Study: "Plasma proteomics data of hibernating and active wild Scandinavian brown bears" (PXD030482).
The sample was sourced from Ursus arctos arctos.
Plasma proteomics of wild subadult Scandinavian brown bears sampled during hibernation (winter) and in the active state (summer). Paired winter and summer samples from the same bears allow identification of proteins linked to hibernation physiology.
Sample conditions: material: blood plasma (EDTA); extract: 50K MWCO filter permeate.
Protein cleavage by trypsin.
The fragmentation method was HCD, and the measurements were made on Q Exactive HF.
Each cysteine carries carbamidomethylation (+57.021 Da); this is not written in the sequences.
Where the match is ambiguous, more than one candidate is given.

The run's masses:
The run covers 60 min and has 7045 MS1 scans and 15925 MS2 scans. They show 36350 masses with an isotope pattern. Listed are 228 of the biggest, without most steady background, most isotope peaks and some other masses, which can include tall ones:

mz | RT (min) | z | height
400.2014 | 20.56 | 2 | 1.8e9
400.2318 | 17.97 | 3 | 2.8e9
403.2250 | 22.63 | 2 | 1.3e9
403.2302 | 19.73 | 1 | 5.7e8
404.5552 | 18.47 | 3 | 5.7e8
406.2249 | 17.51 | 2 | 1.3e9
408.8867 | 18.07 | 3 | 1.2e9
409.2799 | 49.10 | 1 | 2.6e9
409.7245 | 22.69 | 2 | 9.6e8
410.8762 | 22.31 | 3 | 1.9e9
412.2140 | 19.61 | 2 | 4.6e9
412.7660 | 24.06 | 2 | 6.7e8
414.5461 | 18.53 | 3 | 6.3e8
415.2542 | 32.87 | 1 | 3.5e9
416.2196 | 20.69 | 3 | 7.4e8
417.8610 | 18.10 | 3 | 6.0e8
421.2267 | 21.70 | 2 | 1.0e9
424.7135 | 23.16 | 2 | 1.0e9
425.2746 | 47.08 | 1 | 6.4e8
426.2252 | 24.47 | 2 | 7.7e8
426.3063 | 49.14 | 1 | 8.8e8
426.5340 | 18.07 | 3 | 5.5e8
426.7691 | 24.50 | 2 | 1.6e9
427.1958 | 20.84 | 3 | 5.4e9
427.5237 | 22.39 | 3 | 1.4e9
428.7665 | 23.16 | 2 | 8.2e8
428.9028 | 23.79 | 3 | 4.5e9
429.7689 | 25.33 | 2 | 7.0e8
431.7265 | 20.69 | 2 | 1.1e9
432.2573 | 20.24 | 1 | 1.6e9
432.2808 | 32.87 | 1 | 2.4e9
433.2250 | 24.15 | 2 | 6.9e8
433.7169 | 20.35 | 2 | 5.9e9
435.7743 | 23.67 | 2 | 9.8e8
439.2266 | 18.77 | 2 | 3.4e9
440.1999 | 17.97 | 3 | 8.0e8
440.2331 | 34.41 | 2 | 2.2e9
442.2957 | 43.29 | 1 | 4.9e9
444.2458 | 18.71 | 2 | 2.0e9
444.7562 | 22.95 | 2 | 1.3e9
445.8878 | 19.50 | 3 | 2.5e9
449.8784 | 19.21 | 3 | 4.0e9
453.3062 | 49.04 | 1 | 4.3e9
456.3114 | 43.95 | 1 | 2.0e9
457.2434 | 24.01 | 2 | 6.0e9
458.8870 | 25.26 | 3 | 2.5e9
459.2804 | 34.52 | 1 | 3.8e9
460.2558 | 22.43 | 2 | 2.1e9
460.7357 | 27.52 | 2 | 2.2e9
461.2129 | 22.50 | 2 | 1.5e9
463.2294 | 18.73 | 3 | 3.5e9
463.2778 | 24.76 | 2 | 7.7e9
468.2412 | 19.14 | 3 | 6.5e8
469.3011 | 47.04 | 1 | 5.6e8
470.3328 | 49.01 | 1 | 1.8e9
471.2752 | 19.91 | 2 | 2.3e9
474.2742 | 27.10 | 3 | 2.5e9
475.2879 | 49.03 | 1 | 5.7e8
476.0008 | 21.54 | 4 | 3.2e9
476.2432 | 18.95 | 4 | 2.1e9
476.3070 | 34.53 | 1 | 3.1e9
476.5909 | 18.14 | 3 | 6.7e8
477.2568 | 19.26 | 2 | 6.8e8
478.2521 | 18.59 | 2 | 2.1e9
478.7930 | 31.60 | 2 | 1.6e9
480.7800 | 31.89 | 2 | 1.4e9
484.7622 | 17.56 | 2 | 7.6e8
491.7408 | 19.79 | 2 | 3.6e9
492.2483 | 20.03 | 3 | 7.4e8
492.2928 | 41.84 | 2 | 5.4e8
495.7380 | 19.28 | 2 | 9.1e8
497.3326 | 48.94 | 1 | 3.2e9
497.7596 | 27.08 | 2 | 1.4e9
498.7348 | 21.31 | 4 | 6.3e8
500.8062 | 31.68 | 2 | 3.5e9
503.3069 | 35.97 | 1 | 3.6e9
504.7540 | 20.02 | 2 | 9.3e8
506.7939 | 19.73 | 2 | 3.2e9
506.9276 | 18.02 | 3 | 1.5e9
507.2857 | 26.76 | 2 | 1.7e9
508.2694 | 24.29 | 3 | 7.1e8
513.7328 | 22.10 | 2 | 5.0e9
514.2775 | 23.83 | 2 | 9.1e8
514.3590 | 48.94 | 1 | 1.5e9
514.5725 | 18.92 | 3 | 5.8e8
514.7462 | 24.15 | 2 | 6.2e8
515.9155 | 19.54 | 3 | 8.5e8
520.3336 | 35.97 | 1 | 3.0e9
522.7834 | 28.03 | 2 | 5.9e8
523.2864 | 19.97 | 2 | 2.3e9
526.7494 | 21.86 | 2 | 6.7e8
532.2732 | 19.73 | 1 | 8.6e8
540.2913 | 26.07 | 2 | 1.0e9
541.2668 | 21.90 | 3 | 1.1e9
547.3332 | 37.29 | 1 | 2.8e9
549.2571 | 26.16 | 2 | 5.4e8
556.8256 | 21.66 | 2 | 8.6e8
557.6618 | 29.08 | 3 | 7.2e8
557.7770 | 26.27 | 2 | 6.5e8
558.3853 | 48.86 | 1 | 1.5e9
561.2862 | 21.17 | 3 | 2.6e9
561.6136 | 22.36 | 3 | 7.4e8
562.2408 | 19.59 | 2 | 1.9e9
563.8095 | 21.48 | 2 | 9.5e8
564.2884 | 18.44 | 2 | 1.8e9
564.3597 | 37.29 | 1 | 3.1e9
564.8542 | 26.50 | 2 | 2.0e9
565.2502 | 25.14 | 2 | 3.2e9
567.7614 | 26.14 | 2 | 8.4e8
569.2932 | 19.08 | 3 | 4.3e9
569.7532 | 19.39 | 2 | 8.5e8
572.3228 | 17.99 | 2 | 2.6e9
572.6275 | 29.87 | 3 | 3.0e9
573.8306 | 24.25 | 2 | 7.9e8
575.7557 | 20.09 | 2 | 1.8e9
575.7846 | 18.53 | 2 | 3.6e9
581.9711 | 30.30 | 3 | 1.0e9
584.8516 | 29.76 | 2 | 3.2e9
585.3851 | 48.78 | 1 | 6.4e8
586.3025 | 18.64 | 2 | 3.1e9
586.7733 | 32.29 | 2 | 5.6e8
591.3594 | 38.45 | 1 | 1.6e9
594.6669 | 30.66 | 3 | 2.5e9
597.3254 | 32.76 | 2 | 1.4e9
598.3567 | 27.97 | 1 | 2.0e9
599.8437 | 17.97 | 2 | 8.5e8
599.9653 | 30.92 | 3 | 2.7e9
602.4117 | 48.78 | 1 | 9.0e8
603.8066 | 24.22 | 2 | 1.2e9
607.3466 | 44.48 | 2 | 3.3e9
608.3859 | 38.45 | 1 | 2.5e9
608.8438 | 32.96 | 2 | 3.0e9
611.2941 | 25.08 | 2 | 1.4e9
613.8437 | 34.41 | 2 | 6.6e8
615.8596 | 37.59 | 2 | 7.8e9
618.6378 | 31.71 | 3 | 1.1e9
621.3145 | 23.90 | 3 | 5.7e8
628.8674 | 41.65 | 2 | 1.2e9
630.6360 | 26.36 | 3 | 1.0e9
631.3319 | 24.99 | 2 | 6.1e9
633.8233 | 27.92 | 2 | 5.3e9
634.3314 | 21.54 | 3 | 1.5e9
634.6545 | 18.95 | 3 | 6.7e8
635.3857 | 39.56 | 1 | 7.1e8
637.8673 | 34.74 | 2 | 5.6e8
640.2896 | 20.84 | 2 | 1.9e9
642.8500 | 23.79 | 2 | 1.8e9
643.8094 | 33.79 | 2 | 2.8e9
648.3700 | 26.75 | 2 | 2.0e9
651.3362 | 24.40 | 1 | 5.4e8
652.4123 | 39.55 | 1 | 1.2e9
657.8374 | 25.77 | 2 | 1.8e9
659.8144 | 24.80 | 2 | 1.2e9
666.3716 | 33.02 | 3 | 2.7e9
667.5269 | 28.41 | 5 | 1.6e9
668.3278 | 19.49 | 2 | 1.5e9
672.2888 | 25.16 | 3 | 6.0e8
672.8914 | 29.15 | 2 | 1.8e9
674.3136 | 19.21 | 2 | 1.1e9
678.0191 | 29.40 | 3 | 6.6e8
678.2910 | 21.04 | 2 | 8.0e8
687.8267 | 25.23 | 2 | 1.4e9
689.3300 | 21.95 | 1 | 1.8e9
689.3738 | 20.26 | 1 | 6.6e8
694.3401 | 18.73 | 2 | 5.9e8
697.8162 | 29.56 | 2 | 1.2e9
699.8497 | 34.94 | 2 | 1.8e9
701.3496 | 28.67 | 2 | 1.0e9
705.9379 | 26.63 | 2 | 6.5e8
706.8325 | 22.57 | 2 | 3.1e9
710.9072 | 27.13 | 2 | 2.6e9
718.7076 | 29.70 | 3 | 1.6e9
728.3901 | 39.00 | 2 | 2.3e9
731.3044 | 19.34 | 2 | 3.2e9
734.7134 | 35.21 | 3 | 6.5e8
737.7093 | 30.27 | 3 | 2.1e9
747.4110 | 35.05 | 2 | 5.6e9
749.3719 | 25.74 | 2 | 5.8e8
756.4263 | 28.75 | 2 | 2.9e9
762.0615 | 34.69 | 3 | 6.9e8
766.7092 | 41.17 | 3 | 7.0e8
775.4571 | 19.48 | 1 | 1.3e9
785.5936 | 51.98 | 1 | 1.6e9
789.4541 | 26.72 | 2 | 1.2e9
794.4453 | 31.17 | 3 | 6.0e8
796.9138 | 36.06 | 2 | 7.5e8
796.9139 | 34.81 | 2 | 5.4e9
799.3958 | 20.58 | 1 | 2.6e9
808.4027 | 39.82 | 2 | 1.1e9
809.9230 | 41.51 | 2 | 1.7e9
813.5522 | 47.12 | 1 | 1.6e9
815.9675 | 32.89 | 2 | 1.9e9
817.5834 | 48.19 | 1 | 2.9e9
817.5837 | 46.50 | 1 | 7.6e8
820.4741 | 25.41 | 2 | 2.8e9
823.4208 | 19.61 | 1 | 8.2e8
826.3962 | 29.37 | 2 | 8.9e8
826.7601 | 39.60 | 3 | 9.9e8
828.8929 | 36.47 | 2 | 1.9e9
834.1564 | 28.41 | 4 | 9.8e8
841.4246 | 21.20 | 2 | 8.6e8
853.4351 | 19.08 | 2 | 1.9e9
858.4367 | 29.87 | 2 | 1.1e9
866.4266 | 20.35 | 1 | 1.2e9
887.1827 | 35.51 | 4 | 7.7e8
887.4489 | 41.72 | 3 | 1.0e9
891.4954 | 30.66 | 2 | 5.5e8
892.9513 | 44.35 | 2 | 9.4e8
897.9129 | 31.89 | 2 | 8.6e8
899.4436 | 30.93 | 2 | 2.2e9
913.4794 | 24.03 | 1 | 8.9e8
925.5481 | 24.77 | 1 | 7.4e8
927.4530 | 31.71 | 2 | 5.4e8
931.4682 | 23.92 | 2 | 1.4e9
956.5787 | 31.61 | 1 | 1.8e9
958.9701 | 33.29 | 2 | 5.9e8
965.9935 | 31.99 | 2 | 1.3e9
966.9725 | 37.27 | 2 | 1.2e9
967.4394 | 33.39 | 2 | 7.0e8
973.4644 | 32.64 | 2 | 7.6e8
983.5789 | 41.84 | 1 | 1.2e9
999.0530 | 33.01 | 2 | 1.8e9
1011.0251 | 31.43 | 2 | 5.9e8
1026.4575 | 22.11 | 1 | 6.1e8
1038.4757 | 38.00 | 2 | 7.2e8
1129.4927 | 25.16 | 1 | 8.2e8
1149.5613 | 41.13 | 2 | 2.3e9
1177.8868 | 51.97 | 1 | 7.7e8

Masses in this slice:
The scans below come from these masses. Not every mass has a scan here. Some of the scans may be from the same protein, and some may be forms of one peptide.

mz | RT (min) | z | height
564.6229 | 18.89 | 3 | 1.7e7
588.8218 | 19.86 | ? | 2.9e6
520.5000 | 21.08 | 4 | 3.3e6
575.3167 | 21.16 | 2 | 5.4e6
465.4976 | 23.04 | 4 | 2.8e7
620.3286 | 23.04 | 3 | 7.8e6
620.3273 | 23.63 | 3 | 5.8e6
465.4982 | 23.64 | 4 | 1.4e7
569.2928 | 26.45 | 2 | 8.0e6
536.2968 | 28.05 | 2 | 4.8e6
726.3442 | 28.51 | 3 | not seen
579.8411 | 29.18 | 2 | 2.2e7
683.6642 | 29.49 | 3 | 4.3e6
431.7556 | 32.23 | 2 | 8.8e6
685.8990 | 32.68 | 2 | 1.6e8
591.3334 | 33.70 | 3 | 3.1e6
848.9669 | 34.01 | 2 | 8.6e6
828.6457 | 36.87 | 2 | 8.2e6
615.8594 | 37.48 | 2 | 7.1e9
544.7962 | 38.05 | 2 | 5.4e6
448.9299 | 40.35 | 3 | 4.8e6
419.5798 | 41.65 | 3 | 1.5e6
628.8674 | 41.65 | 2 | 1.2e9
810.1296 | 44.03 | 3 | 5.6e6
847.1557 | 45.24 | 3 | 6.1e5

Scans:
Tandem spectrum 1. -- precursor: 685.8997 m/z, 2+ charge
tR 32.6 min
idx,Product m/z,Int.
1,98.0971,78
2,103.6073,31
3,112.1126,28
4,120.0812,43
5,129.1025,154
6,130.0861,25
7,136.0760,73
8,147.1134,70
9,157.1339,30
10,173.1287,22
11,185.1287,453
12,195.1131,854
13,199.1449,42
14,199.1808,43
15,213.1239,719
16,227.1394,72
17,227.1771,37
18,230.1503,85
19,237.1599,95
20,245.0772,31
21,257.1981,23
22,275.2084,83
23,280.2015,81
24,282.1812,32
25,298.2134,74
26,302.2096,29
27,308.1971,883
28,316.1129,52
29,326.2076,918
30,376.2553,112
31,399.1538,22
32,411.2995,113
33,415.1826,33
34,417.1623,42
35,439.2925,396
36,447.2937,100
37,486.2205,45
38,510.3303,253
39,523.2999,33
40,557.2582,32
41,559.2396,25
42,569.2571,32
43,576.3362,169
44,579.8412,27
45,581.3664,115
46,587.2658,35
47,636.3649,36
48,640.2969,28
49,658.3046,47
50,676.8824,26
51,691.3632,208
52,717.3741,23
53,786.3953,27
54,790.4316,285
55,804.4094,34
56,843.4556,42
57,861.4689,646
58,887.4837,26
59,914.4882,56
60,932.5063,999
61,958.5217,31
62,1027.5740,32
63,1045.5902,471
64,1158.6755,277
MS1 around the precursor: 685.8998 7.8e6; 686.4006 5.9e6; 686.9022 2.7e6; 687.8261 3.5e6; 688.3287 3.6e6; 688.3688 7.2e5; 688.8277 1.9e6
Possible sequences:
- (+26)-VSLLAAVDEATKK | 85%
- something unlisted | 15%
Protein: Apolipoprotein A-I (APOA1, A0A452S0P0, Ursus americanus)
Annotation:
98.10	a1
129.10	y1-H2O
130.09	y1-NH3
147.11	y1
185.13	a2
195.11	b2-H2O
199.18	internal LL-CO
213.12	b2
227.18	internal LL
230.15	internal TK
245.08	internal DE
257.20	y2-H2O
275.21	y2
298.21	a3
308.20	b3-H2O
316.11	internal DEA
326.21	b3
376.26	y3
411.30	a4
415.18	internal AVDE
417.16	internal DEAT
439.29	b4
447.29	y4
510.33	b5
523.30	y10++
576.34	y5
579.84	y11++
581.37	b6
691.36	y6
790.43	y7
843.46	y8-H2O
861.47	y8
914.49	y9-H2O
932.51	y9
1027.57	y10-H2O
1045.59	y10
1158.68	y11

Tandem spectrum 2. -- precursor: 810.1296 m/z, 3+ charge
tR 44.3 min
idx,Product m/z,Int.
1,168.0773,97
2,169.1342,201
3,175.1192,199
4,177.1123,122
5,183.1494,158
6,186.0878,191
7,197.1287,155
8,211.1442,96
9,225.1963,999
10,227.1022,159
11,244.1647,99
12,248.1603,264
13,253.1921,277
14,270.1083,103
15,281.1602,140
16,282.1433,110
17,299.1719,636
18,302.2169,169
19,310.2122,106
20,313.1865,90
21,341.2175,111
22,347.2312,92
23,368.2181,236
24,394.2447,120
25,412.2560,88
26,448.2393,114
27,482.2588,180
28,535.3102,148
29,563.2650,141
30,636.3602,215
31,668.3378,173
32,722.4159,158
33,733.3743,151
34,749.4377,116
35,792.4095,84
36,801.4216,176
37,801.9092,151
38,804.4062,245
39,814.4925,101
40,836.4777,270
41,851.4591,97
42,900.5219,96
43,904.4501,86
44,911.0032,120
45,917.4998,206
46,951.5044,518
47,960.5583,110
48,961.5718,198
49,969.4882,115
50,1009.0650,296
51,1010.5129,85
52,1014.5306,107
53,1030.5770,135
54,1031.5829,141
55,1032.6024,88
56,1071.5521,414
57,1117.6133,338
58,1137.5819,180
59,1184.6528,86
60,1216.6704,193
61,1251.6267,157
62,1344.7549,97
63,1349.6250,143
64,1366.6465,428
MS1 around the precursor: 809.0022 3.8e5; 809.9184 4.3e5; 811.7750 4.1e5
Possible sequences:
- QGLLPVLESFKVSLLAAVDEATK | 99%
Protein: Apolipoprotein A-I (APOA1, A0A452S0P0, Ursus americanus)
Annotation:
168.08	b2-H2O
186.09	b2
248.16	y2
281.16	b3-H2O
282.14	b3-NH3
299.17	b3
310.21	internal LPV
394.24	b4-H2O
412.26	b4
448.24	y4
563.27	y5
733.37	y7
804.41	y8
911.00	y17++
917.50	y9
1009.07	y19++
1030.58	y10
1031.58	y10 isotope
1117.61	y11
1216.67	y12
1344.75	y13

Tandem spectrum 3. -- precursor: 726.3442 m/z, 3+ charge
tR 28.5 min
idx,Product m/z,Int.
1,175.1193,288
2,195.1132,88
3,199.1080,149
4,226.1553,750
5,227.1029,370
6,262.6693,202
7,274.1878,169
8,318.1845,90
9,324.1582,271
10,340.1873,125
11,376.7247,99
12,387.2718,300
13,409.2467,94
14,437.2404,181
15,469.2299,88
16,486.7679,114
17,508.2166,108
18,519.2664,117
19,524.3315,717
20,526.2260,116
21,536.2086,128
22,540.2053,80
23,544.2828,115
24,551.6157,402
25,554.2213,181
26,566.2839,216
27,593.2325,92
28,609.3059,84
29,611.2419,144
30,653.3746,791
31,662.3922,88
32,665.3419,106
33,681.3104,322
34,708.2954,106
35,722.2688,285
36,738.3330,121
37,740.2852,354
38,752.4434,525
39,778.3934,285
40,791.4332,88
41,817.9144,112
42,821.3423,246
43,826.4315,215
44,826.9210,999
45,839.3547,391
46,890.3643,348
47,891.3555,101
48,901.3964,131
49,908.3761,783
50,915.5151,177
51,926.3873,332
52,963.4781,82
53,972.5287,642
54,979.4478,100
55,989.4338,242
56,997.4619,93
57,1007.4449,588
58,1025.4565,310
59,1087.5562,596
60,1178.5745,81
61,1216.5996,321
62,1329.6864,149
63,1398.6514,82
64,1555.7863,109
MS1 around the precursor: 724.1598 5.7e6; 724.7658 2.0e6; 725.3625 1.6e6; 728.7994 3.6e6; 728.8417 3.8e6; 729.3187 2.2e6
Possible sequences:
- LSFSCLAGYTTETGKQEER | 60%
- something unlisted | 40%
Protein: Coagulation factor XIII B chain (F13B, A0A384BMF3, Ursus maritimus), if the peptide is right
Annotation:
175.12	y1
1178.57	y10
1398.65	y12

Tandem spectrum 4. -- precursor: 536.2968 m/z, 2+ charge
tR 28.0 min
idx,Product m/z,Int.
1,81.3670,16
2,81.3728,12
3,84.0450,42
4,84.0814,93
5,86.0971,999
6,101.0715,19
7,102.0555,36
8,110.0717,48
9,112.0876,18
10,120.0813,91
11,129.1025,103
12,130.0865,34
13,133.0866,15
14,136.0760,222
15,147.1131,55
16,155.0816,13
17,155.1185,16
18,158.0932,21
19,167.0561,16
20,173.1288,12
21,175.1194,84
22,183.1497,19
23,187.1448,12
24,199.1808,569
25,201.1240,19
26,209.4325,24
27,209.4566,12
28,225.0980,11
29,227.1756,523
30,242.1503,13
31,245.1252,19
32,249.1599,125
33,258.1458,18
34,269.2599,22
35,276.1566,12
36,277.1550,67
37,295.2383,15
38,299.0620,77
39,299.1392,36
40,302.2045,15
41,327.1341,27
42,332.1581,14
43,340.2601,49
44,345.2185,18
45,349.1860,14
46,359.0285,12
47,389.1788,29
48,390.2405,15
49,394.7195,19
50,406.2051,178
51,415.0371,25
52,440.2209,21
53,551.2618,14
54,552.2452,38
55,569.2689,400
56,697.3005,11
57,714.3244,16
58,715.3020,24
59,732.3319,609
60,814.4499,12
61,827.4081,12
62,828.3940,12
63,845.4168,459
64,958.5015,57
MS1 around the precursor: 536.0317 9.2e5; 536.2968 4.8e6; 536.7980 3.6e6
Possible sequences:
- LLIYYGSSR | 75%
- something unlisted | 25%
Annotation:
86.10	immonium L/I
112.09	immonium R-NH3
136.08	immonium Y
158.09	y1-NH3
175.12	y1
199.18	a2
227.18	b2
245.13	y2-NH3
249.16	internal IY-CO
277.16	internal IY
299.14	internal YY-CO
327.13	internal YY
332.16	y3-NH3
340.26	b3
349.19	y3
389.18	y4-NH3
390.24	internal LIY
406.21	y4
440.22	internal IYY
551.26	y5-H2O
552.25	y5-NH3
569.27	y5
714.32	y6-H2O
715.30	y6-NH3
732.33	y6
827.41	y7-H2O
828.39	y7-NH3
845.42	y7
958.50	y8

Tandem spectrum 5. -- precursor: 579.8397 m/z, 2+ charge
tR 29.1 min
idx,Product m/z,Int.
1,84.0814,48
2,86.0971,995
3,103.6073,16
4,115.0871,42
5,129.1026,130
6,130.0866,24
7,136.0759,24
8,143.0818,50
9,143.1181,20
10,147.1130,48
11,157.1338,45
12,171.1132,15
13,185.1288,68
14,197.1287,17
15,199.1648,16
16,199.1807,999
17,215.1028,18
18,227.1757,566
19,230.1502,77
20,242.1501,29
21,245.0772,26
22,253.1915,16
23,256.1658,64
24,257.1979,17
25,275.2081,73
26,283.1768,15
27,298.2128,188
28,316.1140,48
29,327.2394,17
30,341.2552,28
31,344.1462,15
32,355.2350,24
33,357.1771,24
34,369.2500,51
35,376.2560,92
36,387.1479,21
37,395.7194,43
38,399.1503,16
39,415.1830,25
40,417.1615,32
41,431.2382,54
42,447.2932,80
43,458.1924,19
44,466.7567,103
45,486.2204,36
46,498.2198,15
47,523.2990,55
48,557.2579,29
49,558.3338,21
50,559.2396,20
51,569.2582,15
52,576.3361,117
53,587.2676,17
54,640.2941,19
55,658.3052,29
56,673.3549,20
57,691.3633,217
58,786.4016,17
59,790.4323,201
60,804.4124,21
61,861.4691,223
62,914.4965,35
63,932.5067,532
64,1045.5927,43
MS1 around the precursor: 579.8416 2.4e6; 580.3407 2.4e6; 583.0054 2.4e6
Against scan 1, this peptide measures about 212.12 Da lighter. Shared peaks include that scan's y4, y5, y6, y7, y8, y9, y10 and y10++. Shifted by that mass: that scan's b4 to 227.18 (b2 here), b5 to 298.21 (b3 here), b6 to 369.25 (b4 here).
Possible sequences:
- LLAAVDEATKK | 99%
Protein: Apolipoprotein A-I (APOA1, A0A452S0P0, Ursus americanus)
Annotation:
84.08	immonium K-NH3
86.10	immonium L/I
115.09	internal AA-CO
129.10	y1-H2O
130.09	y1-NH3
143.08	internal AA
143.12	internal AV-CO
147.11	y1
157.13	internal LA-CO
171.11	internal AV
185.13	internal LA
199.18	a2
215.10	internal VD
227.18	b2
230.15	internal TK
242.15	internal AAV
245.08	internal DE
256.17	internal LAA
257.20	y2-H2O
275.21	y2
298.21	b3
316.11	internal DEA
341.26	a4
344.15	internal VDE
355.24	internal LAAV
357.18	internal AAVD
369.25	b4
376.26	y3
395.72	y7++
415.18	internal AVDE
417.16	internal DEAT
431.24	y8++
447.29	y4
466.76	y9++
523.30	y10++
576.34	y5
673.35	y6-H2O
691.36	y6
790.43	y7
861.47	y8
914.50	y9-H2O
932.51	y9
1045.59	y10

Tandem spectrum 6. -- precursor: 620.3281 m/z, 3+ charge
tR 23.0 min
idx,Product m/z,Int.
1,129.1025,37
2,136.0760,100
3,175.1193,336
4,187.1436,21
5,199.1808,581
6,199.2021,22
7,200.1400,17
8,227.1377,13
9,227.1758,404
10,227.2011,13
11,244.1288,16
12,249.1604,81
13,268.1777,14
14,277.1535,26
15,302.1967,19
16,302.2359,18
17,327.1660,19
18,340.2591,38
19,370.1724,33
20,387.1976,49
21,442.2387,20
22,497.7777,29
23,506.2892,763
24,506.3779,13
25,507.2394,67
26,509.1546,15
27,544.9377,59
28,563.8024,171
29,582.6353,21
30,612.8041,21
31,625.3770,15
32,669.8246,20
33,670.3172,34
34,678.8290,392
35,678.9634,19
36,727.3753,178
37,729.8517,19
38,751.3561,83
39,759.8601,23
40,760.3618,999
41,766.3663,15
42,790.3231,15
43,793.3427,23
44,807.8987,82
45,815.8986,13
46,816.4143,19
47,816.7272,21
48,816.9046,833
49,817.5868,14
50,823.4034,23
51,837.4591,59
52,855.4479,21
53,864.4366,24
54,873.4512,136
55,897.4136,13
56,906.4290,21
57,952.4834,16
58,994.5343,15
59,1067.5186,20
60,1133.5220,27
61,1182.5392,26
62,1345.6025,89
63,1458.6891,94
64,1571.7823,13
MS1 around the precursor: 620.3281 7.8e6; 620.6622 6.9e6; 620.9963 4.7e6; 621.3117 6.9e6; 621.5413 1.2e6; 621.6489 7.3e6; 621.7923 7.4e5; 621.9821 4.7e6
Possible sequences:
- LLIYDN(deam)DKRPSGVPDR | 98%
Protein: Ig-like domain-containing protein (A0A452QHI1, Ursus americanus)
Annotation:
136.08	immonium Y
175.12	y1
199.18	a2
227.18	b2
244.13	internal DK
249.16	internal IY-CO
277.15	internal IY
340.26	b3
370.17	y3-NH3
387.20	y3
442.24	y8++
497.78	y9-NH3++
506.29	y9++
509.15	internal YDN(deam)D
544.94	y14+++
563.80	y10++
582.64	y15+++
612.80	y11-NH3++
669.82	y12-H2O++
670.32	y12-NH3++
678.83	y12++
727.38	y7
751.36	y13-H2O++
760.36	y13++
807.90	y14-H2O++
816.90	y14++
864.44	y15-H2O++
873.45	y15++

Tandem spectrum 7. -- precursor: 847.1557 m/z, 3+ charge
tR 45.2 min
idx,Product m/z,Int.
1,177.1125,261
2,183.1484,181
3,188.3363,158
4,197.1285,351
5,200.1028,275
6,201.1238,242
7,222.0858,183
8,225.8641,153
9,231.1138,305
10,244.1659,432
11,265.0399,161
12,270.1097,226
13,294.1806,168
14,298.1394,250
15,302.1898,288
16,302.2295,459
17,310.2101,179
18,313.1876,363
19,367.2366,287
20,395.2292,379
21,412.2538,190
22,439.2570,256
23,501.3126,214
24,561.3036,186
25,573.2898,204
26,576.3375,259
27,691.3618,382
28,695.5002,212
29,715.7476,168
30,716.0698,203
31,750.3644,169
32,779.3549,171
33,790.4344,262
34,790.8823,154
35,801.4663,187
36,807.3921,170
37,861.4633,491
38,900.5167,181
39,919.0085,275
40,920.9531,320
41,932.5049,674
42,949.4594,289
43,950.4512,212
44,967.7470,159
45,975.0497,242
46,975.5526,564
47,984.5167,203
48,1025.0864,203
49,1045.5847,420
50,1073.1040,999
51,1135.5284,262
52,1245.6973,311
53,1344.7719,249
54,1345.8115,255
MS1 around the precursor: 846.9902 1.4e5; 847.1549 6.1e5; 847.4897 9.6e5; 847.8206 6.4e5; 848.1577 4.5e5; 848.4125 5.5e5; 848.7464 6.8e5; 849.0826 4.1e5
Against scan 5, the neutral mass is about 1380.78 Da heavier. Shared peaks include scan 5's y5, y6, y7, y8, y9 and y10.
Possible sequences:
- (pyro)-QGLLPVLESFKVSLLAAVDEATKK | 90%
Protein: Apolipoprotein A-I (APOA1, A0A452S0P0, Ursus americanus)
Annotation:
310.21	internal LPV
367.24	a4
395.23	b4
439.26	internal PVLE
576.34	y5
691.36	y6
790.43	y7
801.47	y15-H2O++
861.46	y8
932.50	y9
975.05	y18++
1045.58	y10
1073.10	y20++
1245.70	y12
1344.77	y13

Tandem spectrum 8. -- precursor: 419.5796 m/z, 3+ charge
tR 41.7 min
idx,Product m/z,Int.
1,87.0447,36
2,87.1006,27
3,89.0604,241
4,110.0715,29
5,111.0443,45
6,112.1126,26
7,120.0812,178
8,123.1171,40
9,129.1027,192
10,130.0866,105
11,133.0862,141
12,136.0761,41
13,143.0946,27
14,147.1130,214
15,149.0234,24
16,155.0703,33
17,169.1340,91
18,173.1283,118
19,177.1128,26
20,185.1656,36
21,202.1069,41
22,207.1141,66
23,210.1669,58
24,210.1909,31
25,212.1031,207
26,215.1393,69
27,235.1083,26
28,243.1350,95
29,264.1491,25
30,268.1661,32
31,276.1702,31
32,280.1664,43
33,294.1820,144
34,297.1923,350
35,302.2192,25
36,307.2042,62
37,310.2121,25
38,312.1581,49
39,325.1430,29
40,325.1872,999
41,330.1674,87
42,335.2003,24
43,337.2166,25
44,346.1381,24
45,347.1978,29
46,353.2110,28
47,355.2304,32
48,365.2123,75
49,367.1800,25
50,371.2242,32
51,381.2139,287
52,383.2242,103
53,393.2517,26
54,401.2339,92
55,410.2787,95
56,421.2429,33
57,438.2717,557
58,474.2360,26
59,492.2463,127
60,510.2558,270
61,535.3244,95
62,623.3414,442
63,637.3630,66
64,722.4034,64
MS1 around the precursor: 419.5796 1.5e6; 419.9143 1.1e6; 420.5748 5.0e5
Possible sequences:
- (+26)-QGLLPVLESFK | 90%
Protein: Apolipoprotein A-I (APOA1, A0A452S0P0, Ursus americanus)
Annotation:
120.08	immonium F
129.10	y1-H2O
130.09	y1-NH3
147.11	y1
207.11	internal SF-CO
212.10	b2
215.14	internal LE-CO
235.11	internal SF
243.14	internal LE
276.17	y2-H2O
294.18	y2
297.19	a3
310.21	internal LPV
312.16	internal LES-H2O
325.19	b3
330.17	internal LES
381.21	y3
401.23	y7-H2O++
410.28	a4
421.24	b4-NH3
438.27	b4
492.25	y4-H2O
510.26	y4
535.32	b5
623.34	y5
722.40	y6

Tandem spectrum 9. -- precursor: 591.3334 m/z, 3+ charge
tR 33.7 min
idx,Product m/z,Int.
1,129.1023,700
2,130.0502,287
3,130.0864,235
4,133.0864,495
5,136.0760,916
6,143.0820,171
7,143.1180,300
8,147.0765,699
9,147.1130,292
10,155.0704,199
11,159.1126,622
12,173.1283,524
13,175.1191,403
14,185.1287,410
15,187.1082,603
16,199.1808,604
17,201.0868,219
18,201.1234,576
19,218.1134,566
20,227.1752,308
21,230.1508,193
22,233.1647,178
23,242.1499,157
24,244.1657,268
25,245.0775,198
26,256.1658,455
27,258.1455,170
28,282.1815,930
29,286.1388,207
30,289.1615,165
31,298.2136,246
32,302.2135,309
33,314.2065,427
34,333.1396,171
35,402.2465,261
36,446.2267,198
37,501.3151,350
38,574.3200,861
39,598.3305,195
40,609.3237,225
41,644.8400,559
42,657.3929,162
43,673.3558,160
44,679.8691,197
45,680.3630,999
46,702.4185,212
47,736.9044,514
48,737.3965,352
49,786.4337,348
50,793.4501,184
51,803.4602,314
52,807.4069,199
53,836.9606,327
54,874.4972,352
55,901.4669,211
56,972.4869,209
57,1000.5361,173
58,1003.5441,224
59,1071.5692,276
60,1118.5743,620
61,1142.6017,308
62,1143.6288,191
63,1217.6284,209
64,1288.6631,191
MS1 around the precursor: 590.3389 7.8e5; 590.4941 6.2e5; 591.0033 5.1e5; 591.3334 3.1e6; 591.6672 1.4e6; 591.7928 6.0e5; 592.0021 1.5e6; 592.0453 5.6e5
Possible sequences:
- VSLLAAVDEATKKLN(deam)AQ | 98%
Protein: Apolipoprotein A-I (APOA1, A0A452S0P0, Ursus americanus)
Annotation:
130.05	y1-NH3
143.08	internal AA
147.08	y1
159.11	a2
173.13	internal SL-CO
185.13	internal LA
187.11	b2
199.18	internal LL-CO
201.09	y2-NH3
201.12	internal SL
218.11	y2
227.18	internal LL
230.15	internal TK
242.15	internal AAV
245.08	internal DE
256.17	internal LAA
282.18	b3-H2O
286.14	internal AVD
298.21	internal LLA
314.21	internal SLL
333.14	y3
446.23	y4
574.32	y5
609.32	y11++
644.84	y12++
680.36	y13++
702.42	y6
736.90	y14++
786.43	y7-NH3
793.45	y15++
803.46	y7
836.96	y16++
874.50	y8
1003.54	y9
1118.57	y10
1217.63	y11
1288.66	y12

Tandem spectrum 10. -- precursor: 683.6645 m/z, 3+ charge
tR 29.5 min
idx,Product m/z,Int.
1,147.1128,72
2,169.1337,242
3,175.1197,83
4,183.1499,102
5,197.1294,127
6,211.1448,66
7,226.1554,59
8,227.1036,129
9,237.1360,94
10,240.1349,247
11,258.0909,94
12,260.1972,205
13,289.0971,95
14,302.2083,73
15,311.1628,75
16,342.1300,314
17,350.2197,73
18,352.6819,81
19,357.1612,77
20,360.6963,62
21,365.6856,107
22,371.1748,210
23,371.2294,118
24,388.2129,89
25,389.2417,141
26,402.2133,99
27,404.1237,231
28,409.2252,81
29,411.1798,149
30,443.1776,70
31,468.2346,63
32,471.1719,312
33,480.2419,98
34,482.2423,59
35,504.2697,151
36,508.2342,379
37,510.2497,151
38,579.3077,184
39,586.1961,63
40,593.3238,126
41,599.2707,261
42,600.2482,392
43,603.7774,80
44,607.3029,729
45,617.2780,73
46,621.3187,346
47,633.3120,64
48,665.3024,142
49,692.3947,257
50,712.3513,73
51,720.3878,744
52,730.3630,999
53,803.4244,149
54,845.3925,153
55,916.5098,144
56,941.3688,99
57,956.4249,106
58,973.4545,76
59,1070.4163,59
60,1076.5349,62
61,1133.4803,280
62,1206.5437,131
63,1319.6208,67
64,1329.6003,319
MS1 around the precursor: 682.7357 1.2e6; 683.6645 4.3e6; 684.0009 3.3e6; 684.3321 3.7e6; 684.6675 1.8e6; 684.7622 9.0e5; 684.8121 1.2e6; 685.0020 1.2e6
Possible sequences:
- LPCLHVPVCQDPEDEKL | 98%
Protein: Complement factor properdin (CFP, A0A452S6D2, Ursus americanus)
Annotation:
169.13	internal VP-CO
183.15	a2
197.13	internal VP
211.14	b2
227.10	internal PE
237.14	internal HV
258.09	internal PC
260.20	y2
289.10	internal CQ
311.16	b5++
342.13	internal DPE
350.22	internal LHV
357.16	internal PVC
360.70	b6++
365.69	y6++
371.17	b3
371.23	y3-H2O
389.24	y3
404.12	internal CQD
409.23	b7++
411.18	internal CLH
471.17	internal PEDE
504.27	y4
508.23	internal PCLH
510.25	internal CLHV
593.32	a5
599.27	internal PEDEK
600.25	internal PVCQD
607.30	internal PCLHV
621.32	b5
633.31	y5
665.30	y11++
692.39	a6
712.35	y6-H2O
720.39	b6
730.36	y6
845.39	y7
916.51	b8
956.42	y8-NH3
973.45	y8
1076.53	b9
1133.48	y9
1319.62	b11
1329.60	y11

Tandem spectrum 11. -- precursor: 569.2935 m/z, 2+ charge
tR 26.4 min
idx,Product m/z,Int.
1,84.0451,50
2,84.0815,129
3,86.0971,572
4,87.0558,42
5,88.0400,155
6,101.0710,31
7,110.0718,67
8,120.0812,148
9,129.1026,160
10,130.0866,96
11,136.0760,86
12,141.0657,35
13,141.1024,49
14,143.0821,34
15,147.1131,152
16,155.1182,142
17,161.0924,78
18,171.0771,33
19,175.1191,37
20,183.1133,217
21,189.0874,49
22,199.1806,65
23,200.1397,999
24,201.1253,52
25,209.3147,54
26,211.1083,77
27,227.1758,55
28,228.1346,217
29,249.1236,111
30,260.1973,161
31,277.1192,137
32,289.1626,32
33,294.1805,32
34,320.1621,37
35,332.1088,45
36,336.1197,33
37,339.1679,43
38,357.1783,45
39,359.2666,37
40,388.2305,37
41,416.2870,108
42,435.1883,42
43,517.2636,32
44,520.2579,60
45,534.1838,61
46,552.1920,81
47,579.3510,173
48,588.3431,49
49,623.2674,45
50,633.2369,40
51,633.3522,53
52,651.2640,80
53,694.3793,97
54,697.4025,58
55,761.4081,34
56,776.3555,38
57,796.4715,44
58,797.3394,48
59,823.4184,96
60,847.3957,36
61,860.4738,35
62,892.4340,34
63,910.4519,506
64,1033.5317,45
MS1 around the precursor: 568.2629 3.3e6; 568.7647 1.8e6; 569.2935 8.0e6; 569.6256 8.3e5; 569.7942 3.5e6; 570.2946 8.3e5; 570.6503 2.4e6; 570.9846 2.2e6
Possible sequences:
- NLSEDYGVLK | 99%
Protein: Peroxiredoxin-2 (PRDX2, A0A452RZM5, Ursus americanus)
Annotation:
84.05	immonium E-H2O
84.08	immonium K-NH3
86.10	immonium L/I
87.06	a1
88.04	immonium D
129.10	y1-H2O
130.09	y1-NH3
136.08	immonium Y
147.11	y1
183.11	internal LS-H2O
200.14	a2
201.13	internal LS
211.11	b2-NH3
228.13	b2
260.20	y2
320.16	internal YGV
332.11	internal SED
336.12	internal DYG
359.27	y3
416.29	y4
435.19	internal DYGV
579.35	y5
694.38	y6
823.42	y7
892.43	y8-H2O
910.45	y8

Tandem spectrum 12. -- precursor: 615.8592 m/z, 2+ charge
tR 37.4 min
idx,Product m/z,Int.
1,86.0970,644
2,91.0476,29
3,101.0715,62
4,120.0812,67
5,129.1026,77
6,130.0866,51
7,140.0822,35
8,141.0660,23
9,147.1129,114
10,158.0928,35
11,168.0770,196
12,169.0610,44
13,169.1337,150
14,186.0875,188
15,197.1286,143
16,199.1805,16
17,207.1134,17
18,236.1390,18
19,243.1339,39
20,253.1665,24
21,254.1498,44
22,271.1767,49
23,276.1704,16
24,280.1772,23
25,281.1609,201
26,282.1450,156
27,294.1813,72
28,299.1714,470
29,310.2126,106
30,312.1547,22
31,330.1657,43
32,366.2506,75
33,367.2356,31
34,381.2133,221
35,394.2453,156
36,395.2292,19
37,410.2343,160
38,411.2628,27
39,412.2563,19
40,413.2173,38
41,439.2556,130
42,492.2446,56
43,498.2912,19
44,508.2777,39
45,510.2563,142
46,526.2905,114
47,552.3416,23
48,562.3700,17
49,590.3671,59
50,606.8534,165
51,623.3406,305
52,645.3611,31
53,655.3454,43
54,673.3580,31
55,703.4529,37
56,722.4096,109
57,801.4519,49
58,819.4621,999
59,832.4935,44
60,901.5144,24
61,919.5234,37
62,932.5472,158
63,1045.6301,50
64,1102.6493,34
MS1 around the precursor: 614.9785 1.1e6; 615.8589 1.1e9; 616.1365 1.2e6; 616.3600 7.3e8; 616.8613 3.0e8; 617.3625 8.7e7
Compared with scan 8, this peptide measures about 26.01 Da lighter. Shared peaks include scan 8's y1, y2, y3, y4, y5 and y6. Moved by the same mass: that scan's b2 to 186.09, b3 to 299.17, b4 to 412.26.
Possible sequences:
- QGLLPVLESFK | 99%
Protein: Apolipoprotein A-I (APOA1, A0A452S0P0, Ursus americanus)
Annotation:
86.10	immonium L/I
101.07	a1
120.08	immonium F
129.10	y1-H2O
130.09	y1-NH3
147.11	y1
158.09	a2
168.08	b2-H2O
169.06	b2-NH3
169.13	internal PV-CO
186.09	b2
197.13	internal PV
243.13	internal LE
271.18	a3
276.17	y2-H2O
281.16	b3-H2O
282.15	b3-NH3
294.18	y2
299.17	b3
310.21	internal LPV
312.15	internal LES-H2O
330.17	internal LES
381.21	y3
394.25	b4-H2O
395.23	b4-NH3
410.23	y7++
412.26	b4
439.26	internal PVLE
492.24	y4-H2O
510.26	y4
526.29	internal PVLES
590.37	b6-H2O
606.85	precursor-H2O++
623.34	y5
673.36	internal PVLESF
703.45	b7-H2O
722.41	y6
801.45	y7-H2O
819.46	y7
832.49	b8-H2O
919.52	b9-H2O
932.55	y8
1045.63	y9
1102.65	y10

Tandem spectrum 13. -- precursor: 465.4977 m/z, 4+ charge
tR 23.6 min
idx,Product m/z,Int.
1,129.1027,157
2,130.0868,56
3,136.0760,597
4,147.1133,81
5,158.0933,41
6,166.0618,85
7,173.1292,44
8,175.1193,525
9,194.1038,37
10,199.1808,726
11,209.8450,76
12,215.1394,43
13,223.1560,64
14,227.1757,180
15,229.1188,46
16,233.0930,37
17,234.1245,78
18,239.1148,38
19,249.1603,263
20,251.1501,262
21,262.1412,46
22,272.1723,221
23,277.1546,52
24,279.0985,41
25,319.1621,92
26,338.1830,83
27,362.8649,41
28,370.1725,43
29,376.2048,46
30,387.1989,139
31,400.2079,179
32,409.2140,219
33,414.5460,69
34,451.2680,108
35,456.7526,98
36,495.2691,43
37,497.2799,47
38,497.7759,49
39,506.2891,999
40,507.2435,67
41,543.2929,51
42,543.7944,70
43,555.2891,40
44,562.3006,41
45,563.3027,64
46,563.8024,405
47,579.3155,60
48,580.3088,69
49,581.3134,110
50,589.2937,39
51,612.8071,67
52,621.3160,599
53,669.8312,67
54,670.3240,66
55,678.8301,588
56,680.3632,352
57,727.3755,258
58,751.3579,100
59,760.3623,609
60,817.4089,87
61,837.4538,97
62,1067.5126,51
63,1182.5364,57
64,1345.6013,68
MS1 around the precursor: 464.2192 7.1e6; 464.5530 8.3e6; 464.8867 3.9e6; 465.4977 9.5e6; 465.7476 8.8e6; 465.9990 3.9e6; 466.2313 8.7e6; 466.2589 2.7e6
The same neutral mass as scan 6, at another charge. Shared peaks include scan 6's b2, y1, y3, y7, y9++, y10++, y12++ and y13++.
Possible sequences:
- LLIYDN(deam)DKRPSGVPDR | 99%
Protein: Ig-like domain-containing protein (A0A452QHI1, Ursus americanus)
Annotation:
136.08	immonium Y
158.09	y1-NH3
175.12	y1
194.10	y3++
199.18	a2
227.18	b2
249.16	internal IY-CO
277.15	internal IY
279.10	internal YD
370.17	y3-NH3
376.20	y10+++
387.20	y3
414.55	y11+++
497.28	y9-H2O++
497.78	y9-NH3++
506.29	y9++
507.24	y13+++
543.29	y5
555.29	y10-NH3++
563.80	y10++
612.81	y11-NH3++
621.32	y11++
669.83	y12-H2O++
678.83	y12++
727.38	y7
751.36	y13-H2O++
760.36	y13++

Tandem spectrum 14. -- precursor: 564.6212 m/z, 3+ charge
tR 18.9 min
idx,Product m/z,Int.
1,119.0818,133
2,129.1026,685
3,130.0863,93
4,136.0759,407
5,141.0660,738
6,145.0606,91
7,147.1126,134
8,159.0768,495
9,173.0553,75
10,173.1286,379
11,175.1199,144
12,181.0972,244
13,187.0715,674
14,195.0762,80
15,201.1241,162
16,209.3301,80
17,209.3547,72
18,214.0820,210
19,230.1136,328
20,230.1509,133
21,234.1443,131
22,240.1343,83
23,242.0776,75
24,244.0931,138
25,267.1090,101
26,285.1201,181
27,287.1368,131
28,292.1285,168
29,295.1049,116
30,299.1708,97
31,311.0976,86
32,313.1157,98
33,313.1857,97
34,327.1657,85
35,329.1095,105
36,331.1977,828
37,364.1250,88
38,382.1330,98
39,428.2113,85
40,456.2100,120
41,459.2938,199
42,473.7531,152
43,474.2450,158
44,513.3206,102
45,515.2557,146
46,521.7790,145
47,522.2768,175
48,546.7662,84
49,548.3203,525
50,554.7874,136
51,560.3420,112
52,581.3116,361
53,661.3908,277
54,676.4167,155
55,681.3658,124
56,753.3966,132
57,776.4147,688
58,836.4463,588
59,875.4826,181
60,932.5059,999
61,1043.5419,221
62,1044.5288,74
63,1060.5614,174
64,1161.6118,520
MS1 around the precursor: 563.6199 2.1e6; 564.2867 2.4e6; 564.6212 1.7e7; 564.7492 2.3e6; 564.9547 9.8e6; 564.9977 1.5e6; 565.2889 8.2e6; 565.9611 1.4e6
Possible sequences:
- ADGSSITQGVDTTKPSK | 75%
- something unlisted | 25%
Annotation:
129.10	y1-H2O
130.09	y1-NH3
145.06	internal GS
147.11	y1
159.08	a2
173.06	internal DG
173.13	internal SI-CO
187.07	b2
201.12	internal SI
230.11	internal TQ
230.15	y4++
234.14	y2
244.09	b3
287.14	internal TQG
313.12	b4-H2O
313.19	y3-H2O
331.20	y3
459.29	y4
521.78	y10-H2O++
522.28	y10-NH3++
560.34	y5
581.31	y11++
661.39	y6
681.37	y13++
753.40	y15++
776.41	y7
875.48	y8
932.51	y9
1043.54	y10-NH3
1060.56	y10
1161.61	y11

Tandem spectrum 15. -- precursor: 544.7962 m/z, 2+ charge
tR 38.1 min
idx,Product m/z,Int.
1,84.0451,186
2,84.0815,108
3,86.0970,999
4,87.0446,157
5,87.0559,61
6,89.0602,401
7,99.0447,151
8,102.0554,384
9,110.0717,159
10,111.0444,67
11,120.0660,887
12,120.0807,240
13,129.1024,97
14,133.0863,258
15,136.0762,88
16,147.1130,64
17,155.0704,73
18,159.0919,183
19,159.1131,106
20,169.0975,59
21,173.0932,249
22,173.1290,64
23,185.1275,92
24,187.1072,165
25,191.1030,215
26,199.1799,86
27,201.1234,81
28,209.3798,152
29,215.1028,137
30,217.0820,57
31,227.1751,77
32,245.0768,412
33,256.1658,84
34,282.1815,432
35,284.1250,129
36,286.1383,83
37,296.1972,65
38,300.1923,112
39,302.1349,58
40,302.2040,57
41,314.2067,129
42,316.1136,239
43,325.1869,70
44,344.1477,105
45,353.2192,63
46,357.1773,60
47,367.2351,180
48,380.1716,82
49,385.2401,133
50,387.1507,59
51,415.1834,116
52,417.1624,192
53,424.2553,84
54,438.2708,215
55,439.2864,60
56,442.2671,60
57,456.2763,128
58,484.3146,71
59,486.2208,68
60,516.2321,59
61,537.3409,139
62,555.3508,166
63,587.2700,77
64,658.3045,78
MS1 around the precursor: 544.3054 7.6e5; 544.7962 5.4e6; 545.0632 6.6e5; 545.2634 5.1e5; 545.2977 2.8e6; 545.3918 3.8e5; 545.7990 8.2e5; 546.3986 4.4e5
Possible sequences:
- VSLLAAVDEAT | 99%
Protein: Apolipoprotein A-I (APOA1, A0A452S0P0, Ursus americanus)
Annotation:
84.05	immonium E-H2O
86.10	immonium L/I
102.06	y1-H2O
120.07	y1
159.11	a2
169.10	b2-H2O
173.09	y2-H2O
173.13	internal SL-CO
185.13	internal LA
187.11	b2
191.10	y2
199.18	internal LL-CO
201.12	internal SL
215.10	internal VD
217.08	internal DE-CO
227.18	internal LL
245.08	internal DE
256.17	internal LAA
282.18	b3-H2O
286.14	internal AVD
296.20	internal SLL-H2O
300.19	b3
302.13	y3-H2O
314.21	internal SLL
316.11	internal DEA
344.15	internal VDE
357.18	internal AAVD
415.18	internal AVDE
417.16	y4-H2O
484.31	b5
516.23	y5-H2O
537.34	b6-H2O
555.35	b6
587.27	y6-H2O
658.30	y7-H2O

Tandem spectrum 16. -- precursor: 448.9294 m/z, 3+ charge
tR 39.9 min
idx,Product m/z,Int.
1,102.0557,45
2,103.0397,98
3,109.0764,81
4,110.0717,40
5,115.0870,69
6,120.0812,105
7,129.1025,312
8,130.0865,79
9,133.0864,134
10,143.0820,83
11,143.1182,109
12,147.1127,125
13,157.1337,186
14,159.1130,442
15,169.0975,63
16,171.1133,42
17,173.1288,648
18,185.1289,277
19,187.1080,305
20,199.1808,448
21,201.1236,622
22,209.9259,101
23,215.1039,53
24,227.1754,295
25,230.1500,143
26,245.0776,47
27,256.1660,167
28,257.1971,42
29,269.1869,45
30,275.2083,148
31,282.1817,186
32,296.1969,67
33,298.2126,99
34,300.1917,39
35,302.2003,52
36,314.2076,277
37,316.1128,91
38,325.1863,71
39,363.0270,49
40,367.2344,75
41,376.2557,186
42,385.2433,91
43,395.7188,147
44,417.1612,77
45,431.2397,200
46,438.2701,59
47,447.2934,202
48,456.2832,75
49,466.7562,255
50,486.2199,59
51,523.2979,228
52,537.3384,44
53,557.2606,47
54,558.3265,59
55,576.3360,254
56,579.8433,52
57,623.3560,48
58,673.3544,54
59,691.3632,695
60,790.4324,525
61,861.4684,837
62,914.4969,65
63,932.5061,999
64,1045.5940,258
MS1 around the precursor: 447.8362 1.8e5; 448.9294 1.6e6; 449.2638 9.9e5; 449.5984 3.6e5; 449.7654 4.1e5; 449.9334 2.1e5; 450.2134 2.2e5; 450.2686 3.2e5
Relative to scan 1, this peptide measures about 26.02 Da lighter. The peaks in common include scan 1's y5, y6, y7, y8, y9, y10, y10++ and y11++. Shifted by that mass: that scan's b2 to 187.11, b3 to 300.19.
Possible sequences:
- VSLLAAVDEATKK | 99%
Protein: Apolipoprotein A-I (APOA1, A0A452S0P0, Ursus americanus)
Annotation:
102.06	immonium E
115.09	internal AA-CO
129.10	y1-H2O
130.09	y1-NH3
143.08	internal AA
143.12	internal AV-CO
147.11	y1
157.13	internal LA-CO
159.11	a2
169.10	b2-H2O
171.11	internal AV
173.13	internal SL-CO
185.13	internal LA
187.11	b2
199.18	internal LL-CO
201.12	internal SL
215.10	internal VD
227.18	internal LL
230.15	internal TK
245.08	internal DE
256.17	internal LAA
257.20	y2-H2O
275.21	y2
282.18	b3-H2O
296.20	internal SLL-H2O
298.21	internal LLA
300.19	b3
314.21	internal SLL
316.11	internal DEA
376.26	y3
385.24	internal SLLA
395.72	y7++
417.16	internal DEAT
431.24	y8++
447.29	y4
466.76	y9++
523.30	y10++
537.34	b6-H2O
558.33	y5-H2O
576.34	y5
579.84	y11++
623.36	y12++
673.35	y6-H2O
691.36	y6
790.43	y7
861.47	y8
914.50	y9-H2O
932.51	y9
1045.59	y10

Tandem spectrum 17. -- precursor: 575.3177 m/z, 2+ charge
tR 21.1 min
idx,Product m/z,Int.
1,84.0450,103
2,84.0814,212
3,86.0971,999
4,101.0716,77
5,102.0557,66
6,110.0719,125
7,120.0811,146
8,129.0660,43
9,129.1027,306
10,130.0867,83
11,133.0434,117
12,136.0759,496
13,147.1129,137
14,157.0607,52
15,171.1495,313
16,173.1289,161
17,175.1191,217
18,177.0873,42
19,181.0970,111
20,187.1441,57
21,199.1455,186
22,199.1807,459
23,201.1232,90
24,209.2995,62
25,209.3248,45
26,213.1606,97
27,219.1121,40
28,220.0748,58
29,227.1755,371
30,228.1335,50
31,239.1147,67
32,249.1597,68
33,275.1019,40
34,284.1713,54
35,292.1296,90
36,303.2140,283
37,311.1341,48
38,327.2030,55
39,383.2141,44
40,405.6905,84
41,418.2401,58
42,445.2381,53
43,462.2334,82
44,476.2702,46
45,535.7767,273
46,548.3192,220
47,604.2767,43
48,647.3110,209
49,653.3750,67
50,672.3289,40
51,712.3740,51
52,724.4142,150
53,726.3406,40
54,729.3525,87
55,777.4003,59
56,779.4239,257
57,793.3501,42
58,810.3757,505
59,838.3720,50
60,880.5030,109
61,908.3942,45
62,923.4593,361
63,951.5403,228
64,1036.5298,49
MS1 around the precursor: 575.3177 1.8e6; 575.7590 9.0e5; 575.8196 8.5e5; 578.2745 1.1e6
Relative to scan 13, this peptide measures about 709.34 Da lighter. Shared peaks include that scan's b2 and y1. Moved by the same mass, divided by the ion's charge: that scan's y13++ to 405.69 (y6++ here).
Possible sequences:
- LLIYDNDKR | 99%
Protein: Ig-like domain-containing protein (A0A452QHI1, Ursus americanus)
Annotation:
84.08	immonium K-NH3
86.10	immonium L/I
136.08	immonium Y
175.12	y1
199.18	a2
227.18	b2
303.21	y2
405.69	y6++
418.24	y3
462.23	y7++
647.31	y5
793.35	y6-NH3
810.38	y6
923.46	y7

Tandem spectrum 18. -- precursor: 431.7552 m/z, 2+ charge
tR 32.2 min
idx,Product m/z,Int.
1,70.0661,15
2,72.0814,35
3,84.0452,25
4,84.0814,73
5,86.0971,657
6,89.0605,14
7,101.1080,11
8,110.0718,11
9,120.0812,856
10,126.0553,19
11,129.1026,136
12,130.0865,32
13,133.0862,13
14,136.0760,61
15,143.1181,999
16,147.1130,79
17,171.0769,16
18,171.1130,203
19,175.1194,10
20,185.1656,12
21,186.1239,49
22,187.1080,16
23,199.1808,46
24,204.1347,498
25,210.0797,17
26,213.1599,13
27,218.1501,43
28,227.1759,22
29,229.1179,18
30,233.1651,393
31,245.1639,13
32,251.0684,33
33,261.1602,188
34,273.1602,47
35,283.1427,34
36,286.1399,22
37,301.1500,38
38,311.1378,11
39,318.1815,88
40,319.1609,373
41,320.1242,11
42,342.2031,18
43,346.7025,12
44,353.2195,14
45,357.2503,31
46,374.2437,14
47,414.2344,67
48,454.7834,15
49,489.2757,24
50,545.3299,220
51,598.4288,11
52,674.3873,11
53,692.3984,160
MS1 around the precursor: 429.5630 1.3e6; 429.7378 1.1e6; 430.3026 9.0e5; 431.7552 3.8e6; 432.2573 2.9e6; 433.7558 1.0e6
Possible sequences:
- GLFIIDGK | 80%
- something unlisted | 20%
Protein: Peroxiredoxin-2 (PRDX2, A0A452RZM5, Ursus americanus), if the peptide is right
Annotation:
84.08	immonium K-NH3
86.10	immonium L/I
101.11	immonium K
120.08	immonium F
129.10	y1-H2O
130.09	y1-NH3
143.12	a2
147.11	y1
171.11	b2
186.12	y2-H2O
187.11	y2-NH3
199.18	internal II-CO
204.13	y2
227.18	internal II
229.12	internal ID
233.17	internal LF-CO
261.16	internal LF
286.14	internal IDG
301.15	y3-H2O
318.18	b3
319.16	y3
342.20	internal IID
346.70	y6++
374.24	internal LFI
414.23	y4-H2O
545.33	y5
674.39	y6-H2O
692.40	y6

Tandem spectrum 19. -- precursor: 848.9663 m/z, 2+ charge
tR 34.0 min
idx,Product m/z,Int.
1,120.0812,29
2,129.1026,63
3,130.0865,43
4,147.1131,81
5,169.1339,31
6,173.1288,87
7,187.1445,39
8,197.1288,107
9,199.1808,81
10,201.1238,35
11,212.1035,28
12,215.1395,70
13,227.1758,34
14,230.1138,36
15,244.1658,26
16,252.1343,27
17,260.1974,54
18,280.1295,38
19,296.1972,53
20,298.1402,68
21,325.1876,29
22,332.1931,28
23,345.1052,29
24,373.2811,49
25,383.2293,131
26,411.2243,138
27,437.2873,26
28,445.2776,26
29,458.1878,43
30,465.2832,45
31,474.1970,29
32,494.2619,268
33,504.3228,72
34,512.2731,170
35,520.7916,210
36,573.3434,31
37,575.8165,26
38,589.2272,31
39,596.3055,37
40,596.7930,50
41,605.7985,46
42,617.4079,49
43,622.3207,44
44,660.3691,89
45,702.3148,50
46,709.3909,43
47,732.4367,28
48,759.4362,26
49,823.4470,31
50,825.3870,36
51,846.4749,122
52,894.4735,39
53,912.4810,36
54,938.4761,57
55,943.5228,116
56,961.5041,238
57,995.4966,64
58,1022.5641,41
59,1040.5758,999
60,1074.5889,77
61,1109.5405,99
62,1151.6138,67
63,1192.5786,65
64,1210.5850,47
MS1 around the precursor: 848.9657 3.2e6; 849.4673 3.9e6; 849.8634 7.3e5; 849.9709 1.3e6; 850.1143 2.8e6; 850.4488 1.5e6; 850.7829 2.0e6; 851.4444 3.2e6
Possible sequences:
- QSVLTQPPSVSGALGQK | 99%
Protein: Ig-like domain-containing protein (A0A452QHI1, Ursus americanus)
Annotation:
129.10	y1-H2O
130.09	y1-NH3
147.11	y1
187.14	internal LT-CO
197.13	internal LT-H2O
212.10	internal TQ-H2O
215.14	internal LT
230.11	internal TQ
298.14	b3-NH3
332.19	y3
411.22	b4-NH3
445.28	y4
512.27	b5-NH3
520.79	y11++
575.82	y12-H2O++
660.37	y7
759.44	y8
846.47	y9
943.52	y10
1022.56	y11-H2O
1040.58	y11
1151.61	y12-NH3

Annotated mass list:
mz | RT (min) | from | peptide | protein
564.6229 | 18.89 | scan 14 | ADGSSITQGVDTTKPSK (uncertain) | -
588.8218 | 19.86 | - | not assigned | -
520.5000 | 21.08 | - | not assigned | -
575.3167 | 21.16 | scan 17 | LLIYDNDKR | Ig-like domain-containing protein (A0A452QHI1)
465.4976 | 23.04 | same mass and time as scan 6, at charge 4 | LLIYDN(deam)DKRPSGVPDR | Ig-like domain-containing protein (A0A452QHI1)
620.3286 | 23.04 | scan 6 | LLIYDN(deam)DKRPSGVPDR | Ig-like domain-containing protein (A0A452QHI1)
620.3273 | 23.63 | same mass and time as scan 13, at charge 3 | LLIYDN(deam)DKRPSGVPDR | Ig-like domain-containing protein (A0A452QHI1)
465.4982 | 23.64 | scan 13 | LLIYDN(deam)DKRPSGVPDR | Ig-like domain-containing protein (A0A452QHI1)
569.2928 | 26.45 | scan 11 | NLSEDYGVLK | PRDX2
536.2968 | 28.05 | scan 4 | LLIYYGSSR (uncertain) | -
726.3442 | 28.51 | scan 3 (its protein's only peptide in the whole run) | LSFSCLAGYTTETGKQEER (uncertain) | F13B, if the peptide is right (rests on one peptide)
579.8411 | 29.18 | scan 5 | LLAAVDEATKK | APOA1
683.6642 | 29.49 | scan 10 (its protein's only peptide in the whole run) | LPCLHVPVCQDPEDEKL | CFP (rests on one peptide)
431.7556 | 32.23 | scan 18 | GLFIIDGK (uncertain) | PRDX2, if the peptide is right
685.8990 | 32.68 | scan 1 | (+26)-VSLLAAVDEATKK | APOA1
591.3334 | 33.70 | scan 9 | VSLLAAVDEATKKLN(deam)AQ | APOA1
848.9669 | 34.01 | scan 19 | QSVLTQPPSVSGALGQK | Ig-like domain-containing protein (A0A452QHI1)
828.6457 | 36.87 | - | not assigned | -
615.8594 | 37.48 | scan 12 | QGLLPVLESFK | APOA1
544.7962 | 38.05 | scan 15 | VSLLAAVDEAT | APOA1
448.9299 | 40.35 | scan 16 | VSLLAAVDEATKK | APOA1
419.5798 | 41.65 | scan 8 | (+26)-QGLLPVLESFK | APOA1
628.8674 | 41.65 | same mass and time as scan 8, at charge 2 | (+26)-QGLLPVLESFK | APOA1
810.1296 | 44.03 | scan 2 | QGLLPVLESFKVSLLAAVDEATK | APOA1
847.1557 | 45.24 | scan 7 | (pyro)-QGLLPVLESFKVSLLAAVDEATKK | APOA1

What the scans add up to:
- Scans 1, 2, 5, 7, 8, 9, 12, 15 and 16: 7 peptides of Apolipoprotein A-I (APOA1, A0A452S0P0, Ursus americanus). These scans cover residues 239-266 of its 266 residues.
- Scans 6, 13, 17 and 19: 3 peptides of Ig-like domain-containing protein (A0A452QHI1, Ursus americanus). These scans cover residues 20-36 and 66-81 of its 153 residues.